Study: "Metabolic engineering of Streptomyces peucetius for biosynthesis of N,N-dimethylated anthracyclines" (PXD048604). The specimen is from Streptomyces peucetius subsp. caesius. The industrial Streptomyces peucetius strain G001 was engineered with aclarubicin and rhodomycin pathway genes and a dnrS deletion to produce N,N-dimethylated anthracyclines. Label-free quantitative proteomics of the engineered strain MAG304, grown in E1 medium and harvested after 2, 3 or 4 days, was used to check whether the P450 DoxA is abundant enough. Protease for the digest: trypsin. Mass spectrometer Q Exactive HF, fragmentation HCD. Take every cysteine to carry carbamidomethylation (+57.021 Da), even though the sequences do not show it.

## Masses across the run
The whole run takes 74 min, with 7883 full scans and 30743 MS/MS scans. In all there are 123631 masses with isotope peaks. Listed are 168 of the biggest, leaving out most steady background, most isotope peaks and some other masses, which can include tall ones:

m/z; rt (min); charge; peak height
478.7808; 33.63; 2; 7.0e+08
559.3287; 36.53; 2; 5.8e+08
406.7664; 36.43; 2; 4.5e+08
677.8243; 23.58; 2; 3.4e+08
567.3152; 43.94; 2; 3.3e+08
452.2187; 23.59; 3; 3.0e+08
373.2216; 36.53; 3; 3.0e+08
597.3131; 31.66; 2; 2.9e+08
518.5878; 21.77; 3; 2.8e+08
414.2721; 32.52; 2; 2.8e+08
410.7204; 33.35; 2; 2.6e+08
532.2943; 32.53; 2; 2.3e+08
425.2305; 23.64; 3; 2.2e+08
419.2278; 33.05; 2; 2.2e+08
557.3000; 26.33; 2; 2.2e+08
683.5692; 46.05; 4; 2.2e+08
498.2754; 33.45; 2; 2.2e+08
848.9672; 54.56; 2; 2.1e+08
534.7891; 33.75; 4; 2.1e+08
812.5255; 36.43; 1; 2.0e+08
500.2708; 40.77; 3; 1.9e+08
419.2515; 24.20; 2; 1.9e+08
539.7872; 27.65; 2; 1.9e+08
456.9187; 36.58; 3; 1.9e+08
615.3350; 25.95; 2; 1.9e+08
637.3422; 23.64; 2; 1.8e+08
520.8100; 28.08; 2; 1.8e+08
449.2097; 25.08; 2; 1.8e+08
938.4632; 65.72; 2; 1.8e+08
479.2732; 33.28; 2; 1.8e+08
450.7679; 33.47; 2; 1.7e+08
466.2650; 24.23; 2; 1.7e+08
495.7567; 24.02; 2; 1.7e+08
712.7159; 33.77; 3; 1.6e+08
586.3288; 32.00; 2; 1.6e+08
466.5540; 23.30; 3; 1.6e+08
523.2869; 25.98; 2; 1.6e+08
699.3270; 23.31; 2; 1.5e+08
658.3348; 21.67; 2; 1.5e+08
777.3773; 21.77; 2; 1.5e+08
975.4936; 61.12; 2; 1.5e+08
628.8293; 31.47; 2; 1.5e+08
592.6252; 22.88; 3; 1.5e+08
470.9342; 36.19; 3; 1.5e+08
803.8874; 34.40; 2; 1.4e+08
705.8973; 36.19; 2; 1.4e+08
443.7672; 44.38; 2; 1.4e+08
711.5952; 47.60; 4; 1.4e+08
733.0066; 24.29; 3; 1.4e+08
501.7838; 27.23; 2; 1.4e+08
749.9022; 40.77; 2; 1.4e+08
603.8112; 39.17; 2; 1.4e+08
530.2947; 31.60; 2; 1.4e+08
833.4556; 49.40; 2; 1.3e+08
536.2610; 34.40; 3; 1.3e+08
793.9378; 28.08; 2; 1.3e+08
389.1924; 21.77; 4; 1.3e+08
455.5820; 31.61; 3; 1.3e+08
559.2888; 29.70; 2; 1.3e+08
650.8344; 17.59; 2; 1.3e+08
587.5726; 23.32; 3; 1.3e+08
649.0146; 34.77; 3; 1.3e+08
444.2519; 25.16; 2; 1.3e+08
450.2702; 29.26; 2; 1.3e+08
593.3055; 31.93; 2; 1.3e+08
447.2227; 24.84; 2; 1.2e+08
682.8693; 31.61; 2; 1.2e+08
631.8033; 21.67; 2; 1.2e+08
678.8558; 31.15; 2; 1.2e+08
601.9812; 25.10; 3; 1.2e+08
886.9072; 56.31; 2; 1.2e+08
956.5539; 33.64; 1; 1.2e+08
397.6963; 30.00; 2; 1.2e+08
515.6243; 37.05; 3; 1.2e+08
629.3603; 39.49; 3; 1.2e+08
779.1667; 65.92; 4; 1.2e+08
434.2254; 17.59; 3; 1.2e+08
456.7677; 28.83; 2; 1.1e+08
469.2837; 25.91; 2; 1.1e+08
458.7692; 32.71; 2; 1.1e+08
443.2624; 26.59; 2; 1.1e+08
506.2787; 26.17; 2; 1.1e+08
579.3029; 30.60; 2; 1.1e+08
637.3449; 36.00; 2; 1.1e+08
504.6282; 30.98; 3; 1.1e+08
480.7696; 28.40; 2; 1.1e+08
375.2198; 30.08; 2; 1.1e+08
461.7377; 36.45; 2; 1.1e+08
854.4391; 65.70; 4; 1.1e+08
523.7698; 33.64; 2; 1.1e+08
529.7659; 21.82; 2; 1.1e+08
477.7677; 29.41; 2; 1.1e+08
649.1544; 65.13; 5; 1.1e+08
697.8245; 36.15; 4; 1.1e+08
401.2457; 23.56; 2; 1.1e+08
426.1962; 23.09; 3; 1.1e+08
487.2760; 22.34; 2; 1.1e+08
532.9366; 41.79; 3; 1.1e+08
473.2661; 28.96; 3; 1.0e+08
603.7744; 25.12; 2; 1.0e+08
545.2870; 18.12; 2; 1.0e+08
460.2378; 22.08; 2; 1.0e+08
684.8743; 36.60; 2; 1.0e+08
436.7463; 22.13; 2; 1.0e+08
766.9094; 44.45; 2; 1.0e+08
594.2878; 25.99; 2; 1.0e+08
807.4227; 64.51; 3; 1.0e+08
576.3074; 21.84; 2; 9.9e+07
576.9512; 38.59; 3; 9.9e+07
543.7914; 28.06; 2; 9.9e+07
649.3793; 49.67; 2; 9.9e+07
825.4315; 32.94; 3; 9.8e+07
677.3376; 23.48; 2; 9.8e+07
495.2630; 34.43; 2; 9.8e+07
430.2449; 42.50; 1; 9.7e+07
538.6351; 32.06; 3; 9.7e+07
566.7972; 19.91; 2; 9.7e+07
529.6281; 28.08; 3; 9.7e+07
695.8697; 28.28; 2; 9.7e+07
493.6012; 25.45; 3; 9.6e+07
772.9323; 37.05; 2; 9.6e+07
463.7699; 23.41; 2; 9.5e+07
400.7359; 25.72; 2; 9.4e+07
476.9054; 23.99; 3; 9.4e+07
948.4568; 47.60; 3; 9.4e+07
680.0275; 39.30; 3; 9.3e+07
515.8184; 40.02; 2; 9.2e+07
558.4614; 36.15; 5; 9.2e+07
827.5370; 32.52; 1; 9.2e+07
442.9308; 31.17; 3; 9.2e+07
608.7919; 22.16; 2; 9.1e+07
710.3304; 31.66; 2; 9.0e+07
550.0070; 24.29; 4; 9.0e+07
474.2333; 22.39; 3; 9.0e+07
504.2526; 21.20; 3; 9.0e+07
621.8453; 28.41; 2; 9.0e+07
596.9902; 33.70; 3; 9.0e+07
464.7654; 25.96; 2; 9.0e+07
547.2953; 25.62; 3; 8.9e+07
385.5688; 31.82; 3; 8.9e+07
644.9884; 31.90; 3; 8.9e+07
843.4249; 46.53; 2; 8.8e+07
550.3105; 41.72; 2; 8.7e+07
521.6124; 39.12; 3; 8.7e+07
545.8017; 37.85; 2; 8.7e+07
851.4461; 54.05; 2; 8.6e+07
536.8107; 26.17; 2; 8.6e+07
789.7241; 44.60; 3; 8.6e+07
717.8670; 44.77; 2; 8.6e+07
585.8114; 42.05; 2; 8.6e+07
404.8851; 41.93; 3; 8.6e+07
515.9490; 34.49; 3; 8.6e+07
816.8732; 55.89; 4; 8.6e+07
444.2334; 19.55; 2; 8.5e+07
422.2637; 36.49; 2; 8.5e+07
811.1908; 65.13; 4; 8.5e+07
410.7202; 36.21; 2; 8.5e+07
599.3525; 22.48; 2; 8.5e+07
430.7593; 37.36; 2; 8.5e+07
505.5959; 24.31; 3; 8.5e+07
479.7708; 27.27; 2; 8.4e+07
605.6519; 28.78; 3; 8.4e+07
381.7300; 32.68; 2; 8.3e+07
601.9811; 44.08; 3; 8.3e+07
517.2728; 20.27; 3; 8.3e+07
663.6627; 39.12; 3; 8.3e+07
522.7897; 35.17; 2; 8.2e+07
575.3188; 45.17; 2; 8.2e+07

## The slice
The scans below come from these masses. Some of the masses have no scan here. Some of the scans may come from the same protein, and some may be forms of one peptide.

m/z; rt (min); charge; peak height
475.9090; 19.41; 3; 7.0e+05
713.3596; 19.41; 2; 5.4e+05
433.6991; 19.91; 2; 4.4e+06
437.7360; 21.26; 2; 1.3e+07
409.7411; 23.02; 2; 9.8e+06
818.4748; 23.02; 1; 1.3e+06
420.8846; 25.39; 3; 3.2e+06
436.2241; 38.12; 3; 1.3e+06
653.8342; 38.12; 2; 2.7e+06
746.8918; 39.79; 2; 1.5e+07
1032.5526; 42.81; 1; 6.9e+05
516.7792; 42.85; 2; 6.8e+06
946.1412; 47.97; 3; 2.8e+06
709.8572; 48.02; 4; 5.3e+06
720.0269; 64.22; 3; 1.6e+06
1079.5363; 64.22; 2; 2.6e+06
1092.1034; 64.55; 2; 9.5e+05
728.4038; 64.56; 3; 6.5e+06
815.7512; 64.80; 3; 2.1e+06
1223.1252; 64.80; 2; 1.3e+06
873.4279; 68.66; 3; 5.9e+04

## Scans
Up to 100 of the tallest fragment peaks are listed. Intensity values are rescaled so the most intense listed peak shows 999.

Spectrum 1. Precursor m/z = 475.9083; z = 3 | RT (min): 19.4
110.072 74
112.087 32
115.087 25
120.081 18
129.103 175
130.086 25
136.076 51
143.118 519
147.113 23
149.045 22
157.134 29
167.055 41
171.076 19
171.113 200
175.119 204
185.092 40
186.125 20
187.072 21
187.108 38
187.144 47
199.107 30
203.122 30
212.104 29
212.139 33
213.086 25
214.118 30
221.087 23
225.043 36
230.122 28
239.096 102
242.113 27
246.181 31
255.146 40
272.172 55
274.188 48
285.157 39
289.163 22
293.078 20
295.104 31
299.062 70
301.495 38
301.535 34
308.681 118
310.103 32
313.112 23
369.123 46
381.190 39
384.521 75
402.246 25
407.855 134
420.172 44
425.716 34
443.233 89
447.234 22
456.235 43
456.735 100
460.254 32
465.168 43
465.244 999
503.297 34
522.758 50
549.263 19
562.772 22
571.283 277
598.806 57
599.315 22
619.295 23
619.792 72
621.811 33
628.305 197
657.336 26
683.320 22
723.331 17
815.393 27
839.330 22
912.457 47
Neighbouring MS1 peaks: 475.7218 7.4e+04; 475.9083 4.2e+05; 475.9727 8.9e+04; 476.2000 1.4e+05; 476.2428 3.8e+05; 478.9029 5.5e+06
Ion assignments: y1 +R = 175.12, y2 +P = 272.17, y4 +ST = 460.25, y5++ +R = 308.68, y8++ +PTD = 465.24, y9++ +D = 522.76, y10++ +P = 571.28, y10+++ = 381.19, y11++ +N = 628.31, b2 +AV = 171.11, b3 +N = 285.16, y2-NH3 = 255.15, y8-NH3 = 912.46, y8-H2O++ = 456.24, y8-NH3++ = 456.74, y10-NH3++ = 562.77, y11-H2O++ = 619.30, y11-NH3++ = 619.79, a2 = 143.12, internal PD-CO = 185.09, internal VN-CO = 186.13, internal PT = 199.11, internal NP = 212.10, internal PD = 213.09, internal VN = 214.12, R-NH3 immonium = 112.09
Best hit: AVNPDPTDRSTPR - firm

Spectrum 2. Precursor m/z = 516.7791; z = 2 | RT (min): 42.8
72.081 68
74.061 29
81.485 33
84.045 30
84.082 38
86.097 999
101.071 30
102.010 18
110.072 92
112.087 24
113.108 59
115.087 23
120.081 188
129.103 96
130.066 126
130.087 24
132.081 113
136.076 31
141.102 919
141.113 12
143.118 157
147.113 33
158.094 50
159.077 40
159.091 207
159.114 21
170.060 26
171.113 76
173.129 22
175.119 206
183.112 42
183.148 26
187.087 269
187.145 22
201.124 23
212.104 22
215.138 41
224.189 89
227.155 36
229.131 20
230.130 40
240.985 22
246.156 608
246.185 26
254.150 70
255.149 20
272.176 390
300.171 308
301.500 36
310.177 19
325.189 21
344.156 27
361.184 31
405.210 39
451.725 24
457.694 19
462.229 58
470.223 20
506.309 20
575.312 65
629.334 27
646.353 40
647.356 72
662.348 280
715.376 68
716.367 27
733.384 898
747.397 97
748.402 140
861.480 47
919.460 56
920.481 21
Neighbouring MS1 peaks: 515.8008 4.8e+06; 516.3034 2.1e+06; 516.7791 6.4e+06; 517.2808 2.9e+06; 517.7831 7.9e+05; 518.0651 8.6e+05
Ion assignments: y1 +R = 175.12, y2 +A = 246.16, y3 +D = 361.18, y4 +T = 462.23, y5 +L = 575.31, y6 +S = 662.35, y7 +A = 733.38, y8 +W = 919.46, b2 +LW = 300.17, y1-NH3 = 158.09, y2-NH3 = 229.13, y3-NH3 = 344.16, y7-H2O = 715.38, y7-NH3 = 716.37, y8-NH3++ = 451.73, a2 = 272.18, internal AS = 159.08, internal SL-CO = 173.13, internal SL-H2O = 183.11, internal LT-CO = 187.15, internal SL = 201.12, internal LT = 215.14, T immonium = 74.06, L/I immonium = 86.10, R-NH3 immonium = 112.09, W immonium = 159.09
Best hit: LWASLTDAR - firm
Protein: Zinc-dependent metalloprotease (OGH68_24310, A0ABY6IC29)

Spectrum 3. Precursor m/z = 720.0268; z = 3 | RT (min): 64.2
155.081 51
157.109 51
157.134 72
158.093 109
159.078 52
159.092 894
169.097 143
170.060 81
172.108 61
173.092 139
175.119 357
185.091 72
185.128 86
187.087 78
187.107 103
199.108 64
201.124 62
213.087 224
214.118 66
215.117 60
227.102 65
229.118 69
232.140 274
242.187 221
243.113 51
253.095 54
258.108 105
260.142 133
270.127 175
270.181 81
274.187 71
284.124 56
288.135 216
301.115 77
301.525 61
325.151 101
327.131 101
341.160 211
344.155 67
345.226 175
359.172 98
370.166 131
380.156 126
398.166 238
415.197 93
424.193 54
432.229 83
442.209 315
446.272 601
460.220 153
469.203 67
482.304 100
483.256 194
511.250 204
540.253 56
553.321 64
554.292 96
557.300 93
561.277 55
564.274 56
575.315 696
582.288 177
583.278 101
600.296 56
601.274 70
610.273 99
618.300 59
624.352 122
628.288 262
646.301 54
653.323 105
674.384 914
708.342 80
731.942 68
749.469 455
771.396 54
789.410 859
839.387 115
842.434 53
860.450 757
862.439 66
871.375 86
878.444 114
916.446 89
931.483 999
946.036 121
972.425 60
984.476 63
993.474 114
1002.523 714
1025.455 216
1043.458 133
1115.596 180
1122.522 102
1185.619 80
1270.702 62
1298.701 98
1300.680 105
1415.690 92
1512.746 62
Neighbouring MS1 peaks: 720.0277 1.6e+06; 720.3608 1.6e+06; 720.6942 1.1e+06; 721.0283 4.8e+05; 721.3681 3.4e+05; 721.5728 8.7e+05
Ion assignments: y1 +R = 175.12, y2 +G = 232.14, y3 +L = 345.23, y4 +T = 446.27, y5 +E = 575.32, y6 +V = 674.38, y7 +D = 789.41, y8 +A = 860.45, y9 +A = 931.48, y10 +A = 1002.52, y11 +L = 1115.60, y14 +GGA = 1300.68, b2 +AT = 173.09, b3 +W = 359.17, b4 +T = 460.22, b5 +W = 646.30, b9 = 972.43, b10 +A = 1043.46, y1-H2O = 157.11, y1-NH3 = 158.09, y2-NH3 = 215.12, y5-H2O = 557.30, y7-H2O = 771.40, y8-H2O = 842.43, y19-H2O++ = 984.48, b2-H2O = 155.08, b3-H2O = 341.16, b4-H2O = 442.21, b5-H2O = 628.29, b10-H2O = 1025.46, a5 = 618.30, internal AL-CO = 157.13, internal PD-CO = 185.09, internal AL = 185.13, internal VE-CO = 201.12, internal PD = 213.09, internal AAA = 214.12, internal VE = 229.12, internal AAD = 258.11, internal TW = 288.14, internal DGGA = 301.12, internal PDGG = 327.13, internal PDGGA = 398.17, internal PDGGAL = 511.25, W immonium = 159.09
Best hit: ATWTWPDGGALAAADVETLGR - firm

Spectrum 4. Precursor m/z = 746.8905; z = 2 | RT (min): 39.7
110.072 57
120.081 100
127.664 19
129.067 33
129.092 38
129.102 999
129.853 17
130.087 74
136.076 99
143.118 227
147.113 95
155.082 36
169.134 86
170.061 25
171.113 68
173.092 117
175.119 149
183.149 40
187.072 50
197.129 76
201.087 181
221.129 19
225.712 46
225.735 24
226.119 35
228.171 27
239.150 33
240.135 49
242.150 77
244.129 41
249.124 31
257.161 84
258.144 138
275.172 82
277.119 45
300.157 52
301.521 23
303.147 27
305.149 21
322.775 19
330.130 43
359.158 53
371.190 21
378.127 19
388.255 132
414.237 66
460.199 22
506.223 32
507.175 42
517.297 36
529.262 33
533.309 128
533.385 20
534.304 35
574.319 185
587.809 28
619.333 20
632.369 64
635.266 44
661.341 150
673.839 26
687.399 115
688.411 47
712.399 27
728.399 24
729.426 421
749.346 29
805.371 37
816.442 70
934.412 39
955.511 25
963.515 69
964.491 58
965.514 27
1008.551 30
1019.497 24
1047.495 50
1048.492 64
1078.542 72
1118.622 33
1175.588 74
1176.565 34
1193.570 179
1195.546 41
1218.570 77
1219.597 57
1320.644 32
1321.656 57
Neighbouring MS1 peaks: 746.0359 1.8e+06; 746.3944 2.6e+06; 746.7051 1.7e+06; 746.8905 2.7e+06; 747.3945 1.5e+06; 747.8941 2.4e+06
Ion assignments: y1 +K = 147.11, y2 +Q = 275.17, y3 +L = 388.26, y4 +E = 517.30, y5 +G = 574.32, y6 +I = 687.40, y7 +E = 816.44, y8 +F = 963.52, y9 +D = 1078.54, y10 +D = 1193.57, y11 +K = 1321.66, y11++ = 661.34, b2 +AV = 171.11, b4 +KD = 414.24, b5 +D = 529.26, b7 +FE = 805.37, y1-H2O = 129.10, y1-NH3 = 130.09, y2-H2O = 257.16, y2-NH3 = 258.14, a2 = 143.12, internal EIG = 300.16, internal KDD = 359.16, internal ELQ = 371.19, internal DDF = 378.13, internal KDDF = 506.22, internal DDFE = 507.18, F immonium = 120.08
Best hit: AVKDDFEIGELQK with an M+1 precursor - firm

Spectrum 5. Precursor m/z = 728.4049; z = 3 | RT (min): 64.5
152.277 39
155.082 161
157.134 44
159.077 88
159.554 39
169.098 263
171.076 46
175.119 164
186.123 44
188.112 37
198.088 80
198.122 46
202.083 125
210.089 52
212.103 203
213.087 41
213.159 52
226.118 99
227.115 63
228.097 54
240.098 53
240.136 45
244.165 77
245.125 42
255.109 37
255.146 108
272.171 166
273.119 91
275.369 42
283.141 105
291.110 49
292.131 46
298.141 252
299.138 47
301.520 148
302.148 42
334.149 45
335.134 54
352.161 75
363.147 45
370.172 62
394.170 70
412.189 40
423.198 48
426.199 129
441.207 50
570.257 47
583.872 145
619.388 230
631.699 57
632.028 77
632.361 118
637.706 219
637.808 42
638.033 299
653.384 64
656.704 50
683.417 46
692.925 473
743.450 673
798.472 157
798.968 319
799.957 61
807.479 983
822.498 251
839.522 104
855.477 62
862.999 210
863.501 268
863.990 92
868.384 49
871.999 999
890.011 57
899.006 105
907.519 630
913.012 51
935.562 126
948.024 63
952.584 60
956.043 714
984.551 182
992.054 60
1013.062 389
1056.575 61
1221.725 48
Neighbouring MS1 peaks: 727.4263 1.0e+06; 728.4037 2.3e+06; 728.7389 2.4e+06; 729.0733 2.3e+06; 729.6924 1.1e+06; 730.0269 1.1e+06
Ion assignments: y1 +R = 175.12, y2 +P = 272.17, y7 = 839.52, y10++ +TLI = 583.87, y11++ +A = 619.39, y12++ +F = 692.93, y13++ +T = 743.45, y14++ +Q = 807.48, y15++ +E = 872.00, y16++ +A = 907.52, y17++ +P = 956.04, y18++ +G = 984.55, y18+++ = 656.70, y19++ +G = 1013.06, y20++ +S = 1056.58, b2 +AS = 159.08, b4 +GG = 273.12, b5 +P = 370.17, b6 +A = 441.21, b7 +E = 570.26, y2-NH3 = 255.15, y7-NH3 = 822.50, y14-H2O++ = 798.47, y14-NH3++ = 798.97, y15-H2O++ = 863.00, y16-NH3++ = 899.01, b3-H2O = 198.09, b4-H2O = 255.11, b5-H2O = 352.16, b6-H2O = 423.20, a4 = 245.13, internal GP = 155.08, internal PA = 169.10, internal SGG = 202.08, internal GGP = 212.10, internal GPA = 226.12, internal GGPA = 283.14, internal PAE = 298.14, internal PAEQ = 426.20, y15-H2O++ isotope = 863.50
Best hit: ASGGPAEQTFATLIGLQLRPR - firm
Protein: Zinc-dependent metalloprotease (OGH68_24310, A0ABY6IC29)

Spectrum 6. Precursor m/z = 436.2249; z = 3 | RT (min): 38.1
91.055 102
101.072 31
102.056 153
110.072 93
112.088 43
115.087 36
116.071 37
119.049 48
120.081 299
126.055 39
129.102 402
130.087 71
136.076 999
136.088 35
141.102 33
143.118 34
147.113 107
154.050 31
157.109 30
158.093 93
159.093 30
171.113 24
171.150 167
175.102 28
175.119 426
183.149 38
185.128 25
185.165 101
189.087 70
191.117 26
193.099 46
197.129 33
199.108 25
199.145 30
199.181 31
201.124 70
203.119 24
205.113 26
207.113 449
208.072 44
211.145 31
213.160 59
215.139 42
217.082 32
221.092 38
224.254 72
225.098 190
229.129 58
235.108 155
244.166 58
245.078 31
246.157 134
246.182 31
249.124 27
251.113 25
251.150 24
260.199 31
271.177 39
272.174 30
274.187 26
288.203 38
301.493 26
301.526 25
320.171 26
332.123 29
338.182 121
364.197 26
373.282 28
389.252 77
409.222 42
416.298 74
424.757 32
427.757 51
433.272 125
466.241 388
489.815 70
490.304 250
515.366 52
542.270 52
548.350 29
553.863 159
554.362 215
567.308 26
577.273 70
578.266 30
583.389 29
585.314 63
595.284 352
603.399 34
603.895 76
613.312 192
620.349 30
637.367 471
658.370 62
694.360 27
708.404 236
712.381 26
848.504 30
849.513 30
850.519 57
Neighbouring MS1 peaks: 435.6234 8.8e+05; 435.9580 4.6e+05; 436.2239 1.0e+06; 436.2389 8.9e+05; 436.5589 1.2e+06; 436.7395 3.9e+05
Ion assignments: y1 +R = 175.12, y2 +A = 246.16, y3 +Y = 409.22, y3++ = 205.11, y4 +G = 466.24, y5 +E = 595.28, y6 +V = 694.36, b2 +SH = 225.10, b3 +L = 338.18, b5 +FG = 542.27, b6 +A = 613.31, b7 +V = 712.38, y1-H2O = 157.11, y1-NH3 = 158.09, y2-NH3 = 229.13, y5-H2O = 577.27, y5-NH3 = 578.27, b3-H2O = 320.17, a6 = 585.31, E immonium = 102.06, H immonium = 110.07, R-NH3 immonium = 112.09, F immonium = 120.08, Y immonium = 136.08
Best hit: SHLFGAVEGYAR - firm
Protein: Zinc-dependent metalloprotease (OGH68_24310, A0ABY6IC29)

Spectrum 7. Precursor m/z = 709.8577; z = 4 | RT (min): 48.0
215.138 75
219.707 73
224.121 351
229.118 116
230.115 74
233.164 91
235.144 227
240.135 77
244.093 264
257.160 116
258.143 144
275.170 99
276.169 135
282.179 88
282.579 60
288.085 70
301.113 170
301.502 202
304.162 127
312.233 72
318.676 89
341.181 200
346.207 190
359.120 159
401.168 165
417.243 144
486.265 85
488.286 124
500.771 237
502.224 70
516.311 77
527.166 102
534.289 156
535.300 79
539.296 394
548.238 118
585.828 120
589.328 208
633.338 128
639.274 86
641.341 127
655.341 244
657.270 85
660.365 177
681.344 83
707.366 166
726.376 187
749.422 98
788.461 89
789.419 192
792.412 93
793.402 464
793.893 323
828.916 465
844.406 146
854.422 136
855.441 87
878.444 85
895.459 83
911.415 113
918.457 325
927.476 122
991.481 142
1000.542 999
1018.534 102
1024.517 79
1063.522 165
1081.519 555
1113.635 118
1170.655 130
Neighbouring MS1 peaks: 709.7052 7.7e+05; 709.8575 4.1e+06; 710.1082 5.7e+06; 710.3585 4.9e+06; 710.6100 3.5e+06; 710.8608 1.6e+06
Ion assignments: y2 +QK = 275.17, y3 +A = 346.21, y4 +A = 417.24, y5 +A = 488.29, y6 +T = 589.33, y7 +A = 660.37, y8 +K = 788.46, y10 +PD = 1000.54, y10++ = 500.77, y11 +L = 1113.64, y12 +G = 1170.66, y12++ = 585.83, y14++ +DQ = 707.37, y16++ +GD = 793.40, y17++ +A = 828.92, y18++ +V = 878.44, y20++ +EY = 1024.52, b4 = 401.17, b5 +F = 548.24, b7 +KL = 789.42, b8 +E = 918.46, b9 +Y = 1081.52, y2-H2O = 257.16, y13-NH3++ = 641.34, b9-H2O = 1063.52, a3 = 258.14, internal DL = 229.12, internal DQ = 244.09, internal FK = 276.17, internal GDD = 288.09, internal DQG = 301.11, internal PDK = 341.18, internal DDQ = 359.12, internal KLEY = 534.29
Best hit: GDLDFKLEYVAGDDQGLPDKATAAAQK - firm

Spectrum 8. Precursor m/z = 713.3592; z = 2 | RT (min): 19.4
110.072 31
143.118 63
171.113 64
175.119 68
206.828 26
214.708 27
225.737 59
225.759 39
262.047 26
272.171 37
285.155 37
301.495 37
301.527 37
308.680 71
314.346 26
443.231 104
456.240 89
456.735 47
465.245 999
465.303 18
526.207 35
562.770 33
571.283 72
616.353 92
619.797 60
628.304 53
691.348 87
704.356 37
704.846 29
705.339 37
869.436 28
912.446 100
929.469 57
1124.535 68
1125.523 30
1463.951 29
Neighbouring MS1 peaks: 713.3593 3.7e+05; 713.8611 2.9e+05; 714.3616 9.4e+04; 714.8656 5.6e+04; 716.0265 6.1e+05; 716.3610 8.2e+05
The same neutral mass as scan 1, in a different charge state and at about the same time. Shared peaks include scan 1's b2, b3, y1, y2, y8++, y10++ and y11++.
Ion assignments: y1 +R = 175.12, y2 +P = 272.17, y5 +RST = 616.35, y8++ +PTD = 465.25, y10++ +PD = 571.28, y11++ +N = 628.30, b2 +AV = 171.11, b3 +N = 285.16, y8-NH3 = 912.45, y8-H2O++ = 456.24, y10-NH3 = 1124.54, y10-NH3++ = 562.77, y11-NH3++ = 619.80, a2 = 143.12, p-H2O++ = 704.36, p-NH3++ = 704.85
Best hit: AVNPDPTDRSTPR - firm

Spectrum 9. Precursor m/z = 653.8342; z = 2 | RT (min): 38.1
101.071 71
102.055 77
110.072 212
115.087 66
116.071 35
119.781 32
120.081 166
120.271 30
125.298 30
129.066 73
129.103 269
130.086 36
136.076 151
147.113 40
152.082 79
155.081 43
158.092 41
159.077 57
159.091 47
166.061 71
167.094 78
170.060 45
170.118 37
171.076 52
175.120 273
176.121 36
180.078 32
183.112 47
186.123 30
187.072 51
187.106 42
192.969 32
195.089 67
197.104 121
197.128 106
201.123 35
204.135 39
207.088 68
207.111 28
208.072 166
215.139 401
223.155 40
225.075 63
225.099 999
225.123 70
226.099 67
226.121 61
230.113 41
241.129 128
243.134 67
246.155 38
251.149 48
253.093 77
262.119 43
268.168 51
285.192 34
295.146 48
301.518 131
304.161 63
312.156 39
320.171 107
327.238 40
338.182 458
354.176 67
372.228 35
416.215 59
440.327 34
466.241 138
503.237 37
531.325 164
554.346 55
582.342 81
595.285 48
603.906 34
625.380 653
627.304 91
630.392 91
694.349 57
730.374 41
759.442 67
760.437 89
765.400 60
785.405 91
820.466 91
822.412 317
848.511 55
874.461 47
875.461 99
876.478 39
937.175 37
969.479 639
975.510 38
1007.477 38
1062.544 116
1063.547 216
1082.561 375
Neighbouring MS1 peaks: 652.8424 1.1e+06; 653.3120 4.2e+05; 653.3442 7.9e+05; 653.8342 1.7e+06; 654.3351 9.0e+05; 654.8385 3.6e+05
The same neutral mass as scan 6, at another charge and at about the same time. Recurring here: scan 6's b2, b3, y1, y2, y4, y5 and y6.
Ion assignments: y1 +R = 175.12, y2 +A = 246.16, y4 +GY = 466.24, y5 +E = 595.29, y6 +V = 694.35, y7 +A = 765.40, y8 +G = 822.41, y9 +F = 969.48, y10 +L = 1082.56, b2 +SH = 225.10, b3 +L = 338.18, y1-NH3 = 158.09, b2-H2O = 207.09, b3-H2O = 320.17, a2 = 197.10, internal GA-CO = 101.07, internal GA = 129.07, internal EG-CO = 159.08, internal EG = 187.07, internal HL-CO = 223.16, internal HL = 251.15, E immonium = 102.06, H immonium = 110.07, F immonium = 120.08, Y immonium = 136.08, y1 isotope = 176.12
Best hit: SHLFGAVEGYAR - firm
Protein: Zinc-dependent metalloprotease (OGH68_24310, A0ABY6IC29)

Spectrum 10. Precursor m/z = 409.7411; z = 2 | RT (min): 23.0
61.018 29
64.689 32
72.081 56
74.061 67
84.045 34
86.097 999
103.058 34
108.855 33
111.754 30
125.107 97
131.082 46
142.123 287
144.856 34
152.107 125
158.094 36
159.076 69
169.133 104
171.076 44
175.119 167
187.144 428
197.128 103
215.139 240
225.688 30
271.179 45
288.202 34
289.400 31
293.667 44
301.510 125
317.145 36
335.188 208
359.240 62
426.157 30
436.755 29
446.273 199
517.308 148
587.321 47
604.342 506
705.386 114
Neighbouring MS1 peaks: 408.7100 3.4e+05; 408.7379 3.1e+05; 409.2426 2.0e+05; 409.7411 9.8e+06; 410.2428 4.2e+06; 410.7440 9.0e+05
Ion assignments: y1 +R = 175.12, y2 +L = 288.20, y3 +A = 359.24, y4 +S = 446.27, y5 +A = 517.31, y6 +S = 604.34, y7 +T = 705.39, b2 +LT = 215.14, y1-NH3 = 158.09, y2-NH3 = 271.18, y6-NH3 = 587.32, y6-H2O++ = 293.67, b2-H2O = 197.13, a2 = 187.14, internal SA-CO = 131.08, internal SA = 159.08, internal SASA = 317.15, T immonium = 74.06, L/I immonium = 86.10
Best hit: LTSASALR - firm
Protein: Zinc-dependent metalloprotease (OGH68_24310, A0ABY6IC29)

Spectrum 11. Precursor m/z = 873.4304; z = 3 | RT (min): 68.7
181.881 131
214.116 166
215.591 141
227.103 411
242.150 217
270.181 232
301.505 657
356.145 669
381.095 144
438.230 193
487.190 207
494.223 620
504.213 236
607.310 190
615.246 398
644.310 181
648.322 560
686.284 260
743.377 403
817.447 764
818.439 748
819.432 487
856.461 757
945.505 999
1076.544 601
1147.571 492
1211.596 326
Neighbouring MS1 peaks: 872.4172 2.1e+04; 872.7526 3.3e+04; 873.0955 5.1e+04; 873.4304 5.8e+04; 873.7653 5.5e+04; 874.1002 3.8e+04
Ion assignments: y4 = 494.22, y5 +I = 607.31, y7 +PL = 817.45, y9 +AG = 945.51, y10 +M = 1076.54, y11 +A = 1147.57, b3 +VGL = 270.18, b7 = 644.31, b8 +V = 743.38, b9 +L = 856.46, b12 +PEE = 1211.60, internal PE = 227.10, internal GLA = 242.15, internal PEE = 356.15, internal PEEM = 487.19, internal PEEMQ = 615.25, internal PEEMQA = 686.28
Best hit: VGLAMGDVLPEEMQAMAGPLIGMMR with an M+1 precursor - good
Protein: Zinc-dependent metalloprotease (OGH68_24310, A0ABY6IC29)

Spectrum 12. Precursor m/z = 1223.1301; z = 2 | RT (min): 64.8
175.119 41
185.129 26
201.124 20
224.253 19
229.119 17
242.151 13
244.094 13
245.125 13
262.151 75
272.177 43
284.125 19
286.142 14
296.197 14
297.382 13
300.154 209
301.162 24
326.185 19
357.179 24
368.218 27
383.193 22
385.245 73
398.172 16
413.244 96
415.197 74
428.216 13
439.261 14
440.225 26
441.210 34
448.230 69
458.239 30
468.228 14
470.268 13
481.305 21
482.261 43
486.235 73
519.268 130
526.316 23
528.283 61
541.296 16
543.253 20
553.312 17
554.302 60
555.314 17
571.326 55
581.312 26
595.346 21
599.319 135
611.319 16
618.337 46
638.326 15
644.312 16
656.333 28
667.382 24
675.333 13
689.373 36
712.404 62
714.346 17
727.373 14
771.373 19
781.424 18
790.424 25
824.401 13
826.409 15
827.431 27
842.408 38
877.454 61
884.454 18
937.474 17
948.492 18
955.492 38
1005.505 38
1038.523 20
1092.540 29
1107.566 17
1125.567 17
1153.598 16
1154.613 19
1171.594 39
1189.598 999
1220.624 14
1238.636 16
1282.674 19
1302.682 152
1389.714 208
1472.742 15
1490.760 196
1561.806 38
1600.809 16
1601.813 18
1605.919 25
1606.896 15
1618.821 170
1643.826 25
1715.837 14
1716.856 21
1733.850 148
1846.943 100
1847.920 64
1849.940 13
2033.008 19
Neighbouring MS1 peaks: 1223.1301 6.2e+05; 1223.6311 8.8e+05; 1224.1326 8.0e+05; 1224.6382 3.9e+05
Ion assignments: y1 +R = 175.12, y2 +S = 262.15, y3 +W = 448.23, y4 +A = 519.27, y5 +V = 618.34, y6 +A = 689.37, y7 +T = 790.42, y8 +S = 877.45, y9 +A = 948.49, y10 +G = 1005.51, y11 +S = 1092.54, y12 +P = 1189.60, y13 +L = 1302.68, y14 +S = 1389.71, y15 +T = 1490.76, y16 +A = 1561.81, y17 +G = 1618.82, y18 +D = 1733.85, y19 +L = 1846.94, y20 +W = 2033.01, b2 +LA = 185.13, b3 +D = 300.15, b4 +L = 413.24, b5 +W = 599.32, b6 +L = 712.40, b7 +D = 827.43, b8 +G = 884.45, b9 +A = 955.49, y2-NH3 = 245.13, y12-H2O = 1171.59, y15-H2O = 1472.74, y17-H2O = 1600.81, y18-H2O = 1715.84, b5-H2O = 581.31, b9-H2O = 937.47, b10-H2O = 1038.52, b11-H2O = 1125.57, b12-H2O = 1238.64, a4 = 385.25, a5 = 571.33, internal SL = 201.12, internal DL = 229.12, internal AVA = 242.15, internal DGA = 244.09, internal LDG = 286.14, internal LDGA = 357.18, internal DLW = 415.20, internal ADLW = 486.24, internal DLWL = 528.28, y17-H2O isotope = 1601.81
Best hit: LADLWLDGATSLPSGASTAVAWSR - firm
Protein: Zinc-dependent metalloprotease (OGH68_24310, A0ABY6IC29)

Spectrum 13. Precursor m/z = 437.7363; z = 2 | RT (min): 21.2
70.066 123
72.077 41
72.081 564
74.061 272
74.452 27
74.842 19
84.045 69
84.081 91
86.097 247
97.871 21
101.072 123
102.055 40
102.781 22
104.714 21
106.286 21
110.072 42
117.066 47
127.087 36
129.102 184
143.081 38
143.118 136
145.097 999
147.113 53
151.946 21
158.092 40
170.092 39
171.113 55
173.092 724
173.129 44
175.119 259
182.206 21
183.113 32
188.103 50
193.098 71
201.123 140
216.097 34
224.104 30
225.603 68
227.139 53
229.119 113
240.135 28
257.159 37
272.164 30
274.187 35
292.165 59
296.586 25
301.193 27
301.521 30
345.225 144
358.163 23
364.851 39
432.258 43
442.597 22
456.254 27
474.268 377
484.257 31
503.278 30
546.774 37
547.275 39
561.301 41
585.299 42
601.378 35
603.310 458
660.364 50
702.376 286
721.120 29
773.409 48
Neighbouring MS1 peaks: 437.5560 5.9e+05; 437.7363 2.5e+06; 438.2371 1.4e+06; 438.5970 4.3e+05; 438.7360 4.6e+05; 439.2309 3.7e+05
Ion assignments: y1 +R = 175.12, y2 +V = 274.19, y3 +A = 345.23, y4 +E = 474.27, y5 +E = 603.31, y6 +V = 702.38, y7 +A = 773.41, b2 +TA = 173.09, y1-NH3 = 158.09, y2-NH3 = 257.16, y4-H2O = 456.25, y5-H2O = 585.30, a1 = 74.06, a2 = 145.10, internal AV-CO = 143.12, internal AV = 171.11, internal VE-CO = 201.12, internal VE = 229.12, internal VEE = 358.16, V immonium = 72.08, E-H2O immonium = 84.05, E immonium = 102.06
Best hit: TAVEEAVR - firm
Protein: Zinc-dependent metalloprotease (OGH68_24310, A0ABY6IC29)

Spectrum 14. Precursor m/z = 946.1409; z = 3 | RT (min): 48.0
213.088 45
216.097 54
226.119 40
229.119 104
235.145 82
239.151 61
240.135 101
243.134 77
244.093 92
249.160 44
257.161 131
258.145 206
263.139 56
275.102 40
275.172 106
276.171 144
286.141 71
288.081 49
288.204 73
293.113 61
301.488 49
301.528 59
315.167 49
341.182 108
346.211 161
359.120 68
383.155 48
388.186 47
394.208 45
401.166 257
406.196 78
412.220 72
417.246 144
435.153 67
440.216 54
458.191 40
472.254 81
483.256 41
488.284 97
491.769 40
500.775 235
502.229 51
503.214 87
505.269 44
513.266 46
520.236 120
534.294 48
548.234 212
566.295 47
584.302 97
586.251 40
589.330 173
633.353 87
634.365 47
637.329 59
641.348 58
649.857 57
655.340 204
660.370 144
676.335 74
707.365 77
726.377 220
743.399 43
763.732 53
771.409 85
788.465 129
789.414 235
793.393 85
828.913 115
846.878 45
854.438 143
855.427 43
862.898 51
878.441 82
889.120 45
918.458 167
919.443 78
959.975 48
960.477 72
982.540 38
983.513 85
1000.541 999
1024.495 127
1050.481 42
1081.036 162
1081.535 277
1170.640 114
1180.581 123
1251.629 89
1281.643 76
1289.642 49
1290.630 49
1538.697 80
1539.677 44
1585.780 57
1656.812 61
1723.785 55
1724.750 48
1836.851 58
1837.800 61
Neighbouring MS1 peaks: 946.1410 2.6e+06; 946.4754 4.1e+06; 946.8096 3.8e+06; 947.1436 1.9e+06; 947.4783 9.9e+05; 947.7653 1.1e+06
Same neutral mass as scan 7, at another charge and at about the same time. Shared peaks include that scan's y10, y10++, y12, y14++, y16++, y17++, y18++ and y20++.
Ion assignments: y2 +QK = 275.17, y3 +A = 346.21, y4 +A = 417.25, y5 +A = 488.28, y6 +T = 589.33, y7 +A = 660.37, y8 +K = 788.47, y10 +PD = 1000.54, y10++ = 500.78, y12 +GL = 1170.64, y13++ +Q = 649.86, y14++ +D = 707.37, y16 +GD = 1585.78, y16++ = 793.39, y17 +A = 1656.81, y17++ = 828.91, y18++ +V = 878.44, y19++ +Y = 959.98, y20++ +E = 1024.50, y21++ +L = 1081.04, b3 +GDL = 286.14, b4 +D = 401.17, b5 +F = 548.23, b6 +K = 676.34, b7 +L = 789.41, b8 +E = 918.46, b9 +Y = 1081.54, b10 +V = 1180.58, b11 +A = 1251.63, b14 +GDD = 1538.70, b16 +QG = 1723.79, b17 +L = 1836.85, y2-H2O = 257.16, y10-H2O = 982.54, y10-NH3 = 983.51, y10-H2O++ = 491.77, y13-NH3++ = 641.35, b4-H2O = 383.16, b7-H2O = 771.41, b12-H2O = 1290.63, a3 = 258.15, a5 = 520.24, internal PD = 213.09, internal DQ-CO = 216.10, internal DL = 229.12, internal YV-CO = 235.15, internal LE = 243.13, internal DQ = 244.09, internal YV = 263.14, internal EY-H2O = 275.10, internal FK = 276.17, internal GDD = 288.08, internal EY = 293.11, internal DKA = 315.17, internal PDK = 341.18, internal DDQ = 359.12, internal LEY-H2O = 388.19, internal LEY = 406.20, internal PDKA = 412.22, internal LEYV = 505.27, internal PDKAT = 513.27, internal KLEY = 534.29, internal PDKATA = 584.30, y19++ isotope = 960.48
Best hit: GDLDFKLEYVAGDDQGLPDKATAAAQK - firm

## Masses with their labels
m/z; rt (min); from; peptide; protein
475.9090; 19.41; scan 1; AVNPDPTDRSTPR; -
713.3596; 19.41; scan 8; AVNPDPTDRSTPR; -
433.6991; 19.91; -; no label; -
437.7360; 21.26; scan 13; TAVEEAVR; Zinc-dependent metalloprotease (A0ABY6IC29)
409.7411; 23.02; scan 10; LTSASALR; Zinc-dependent metalloprotease (A0ABY6IC29)
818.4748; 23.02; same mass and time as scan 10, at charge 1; LTSASALR; Zinc-dependent metalloprotease (A0ABY6IC29)
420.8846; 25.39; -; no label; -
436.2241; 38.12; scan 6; SHLFGAVEGYAR; Zinc-dependent metalloprotease (A0ABY6IC29)
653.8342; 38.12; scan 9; SHLFGAVEGYAR; Zinc-dependent metalloprotease (A0ABY6IC29)
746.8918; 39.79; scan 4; AVKDDFEIGELQK with an M+1 precursor; -
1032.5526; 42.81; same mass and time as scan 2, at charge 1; LWASLTDAR; Zinc-dependent metalloprotease (A0ABY6IC29)
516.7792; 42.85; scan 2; LWASLTDAR; Zinc-dependent metalloprotease (A0ABY6IC29)
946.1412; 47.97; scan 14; GDLDFKLEYVAGDDQGLPDKATAAAQK; -
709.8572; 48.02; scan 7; GDLDFKLEYVAGDDQGLPDKATAAAQK; -
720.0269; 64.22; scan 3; ATWTWPDGGALAAADVETLGR; -
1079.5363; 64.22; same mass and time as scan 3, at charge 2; ATWTWPDGGALAAADVETLGR; -
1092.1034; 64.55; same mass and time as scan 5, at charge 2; ASGGPAEQTFATLIGLQLRPR; Zinc-dependent metalloprotease (A0ABY6IC29)
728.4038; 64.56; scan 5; ASGGPAEQTFATLIGLQLRPR; Zinc-dependent metalloprotease (A0ABY6IC29)
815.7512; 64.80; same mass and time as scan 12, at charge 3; LADLWLDGATSLPSGASTAVAWSR; Zinc-dependent metalloprotease (A0ABY6IC29)
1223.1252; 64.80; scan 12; LADLWLDGATSLPSGASTAVAWSR; Zinc-dependent metalloprotease (A0ABY6IC29)
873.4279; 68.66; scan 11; VGLAMGDVLPEEMQAMAGPLIGMMR with an M+1 precursor; Zinc-dependent metalloprotease (A0ABY6IC29)

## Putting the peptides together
- Scans 2, 5, 6, 9, 10, 11, 12 and 13: 7 peptides of Zinc-dependent metalloprotease (OGH68_24310, A0ABY6IC29). These scans cover residues 113-144, 166-190, 272-283, 354-361, 369-389 and 397-405 of its 484 residues.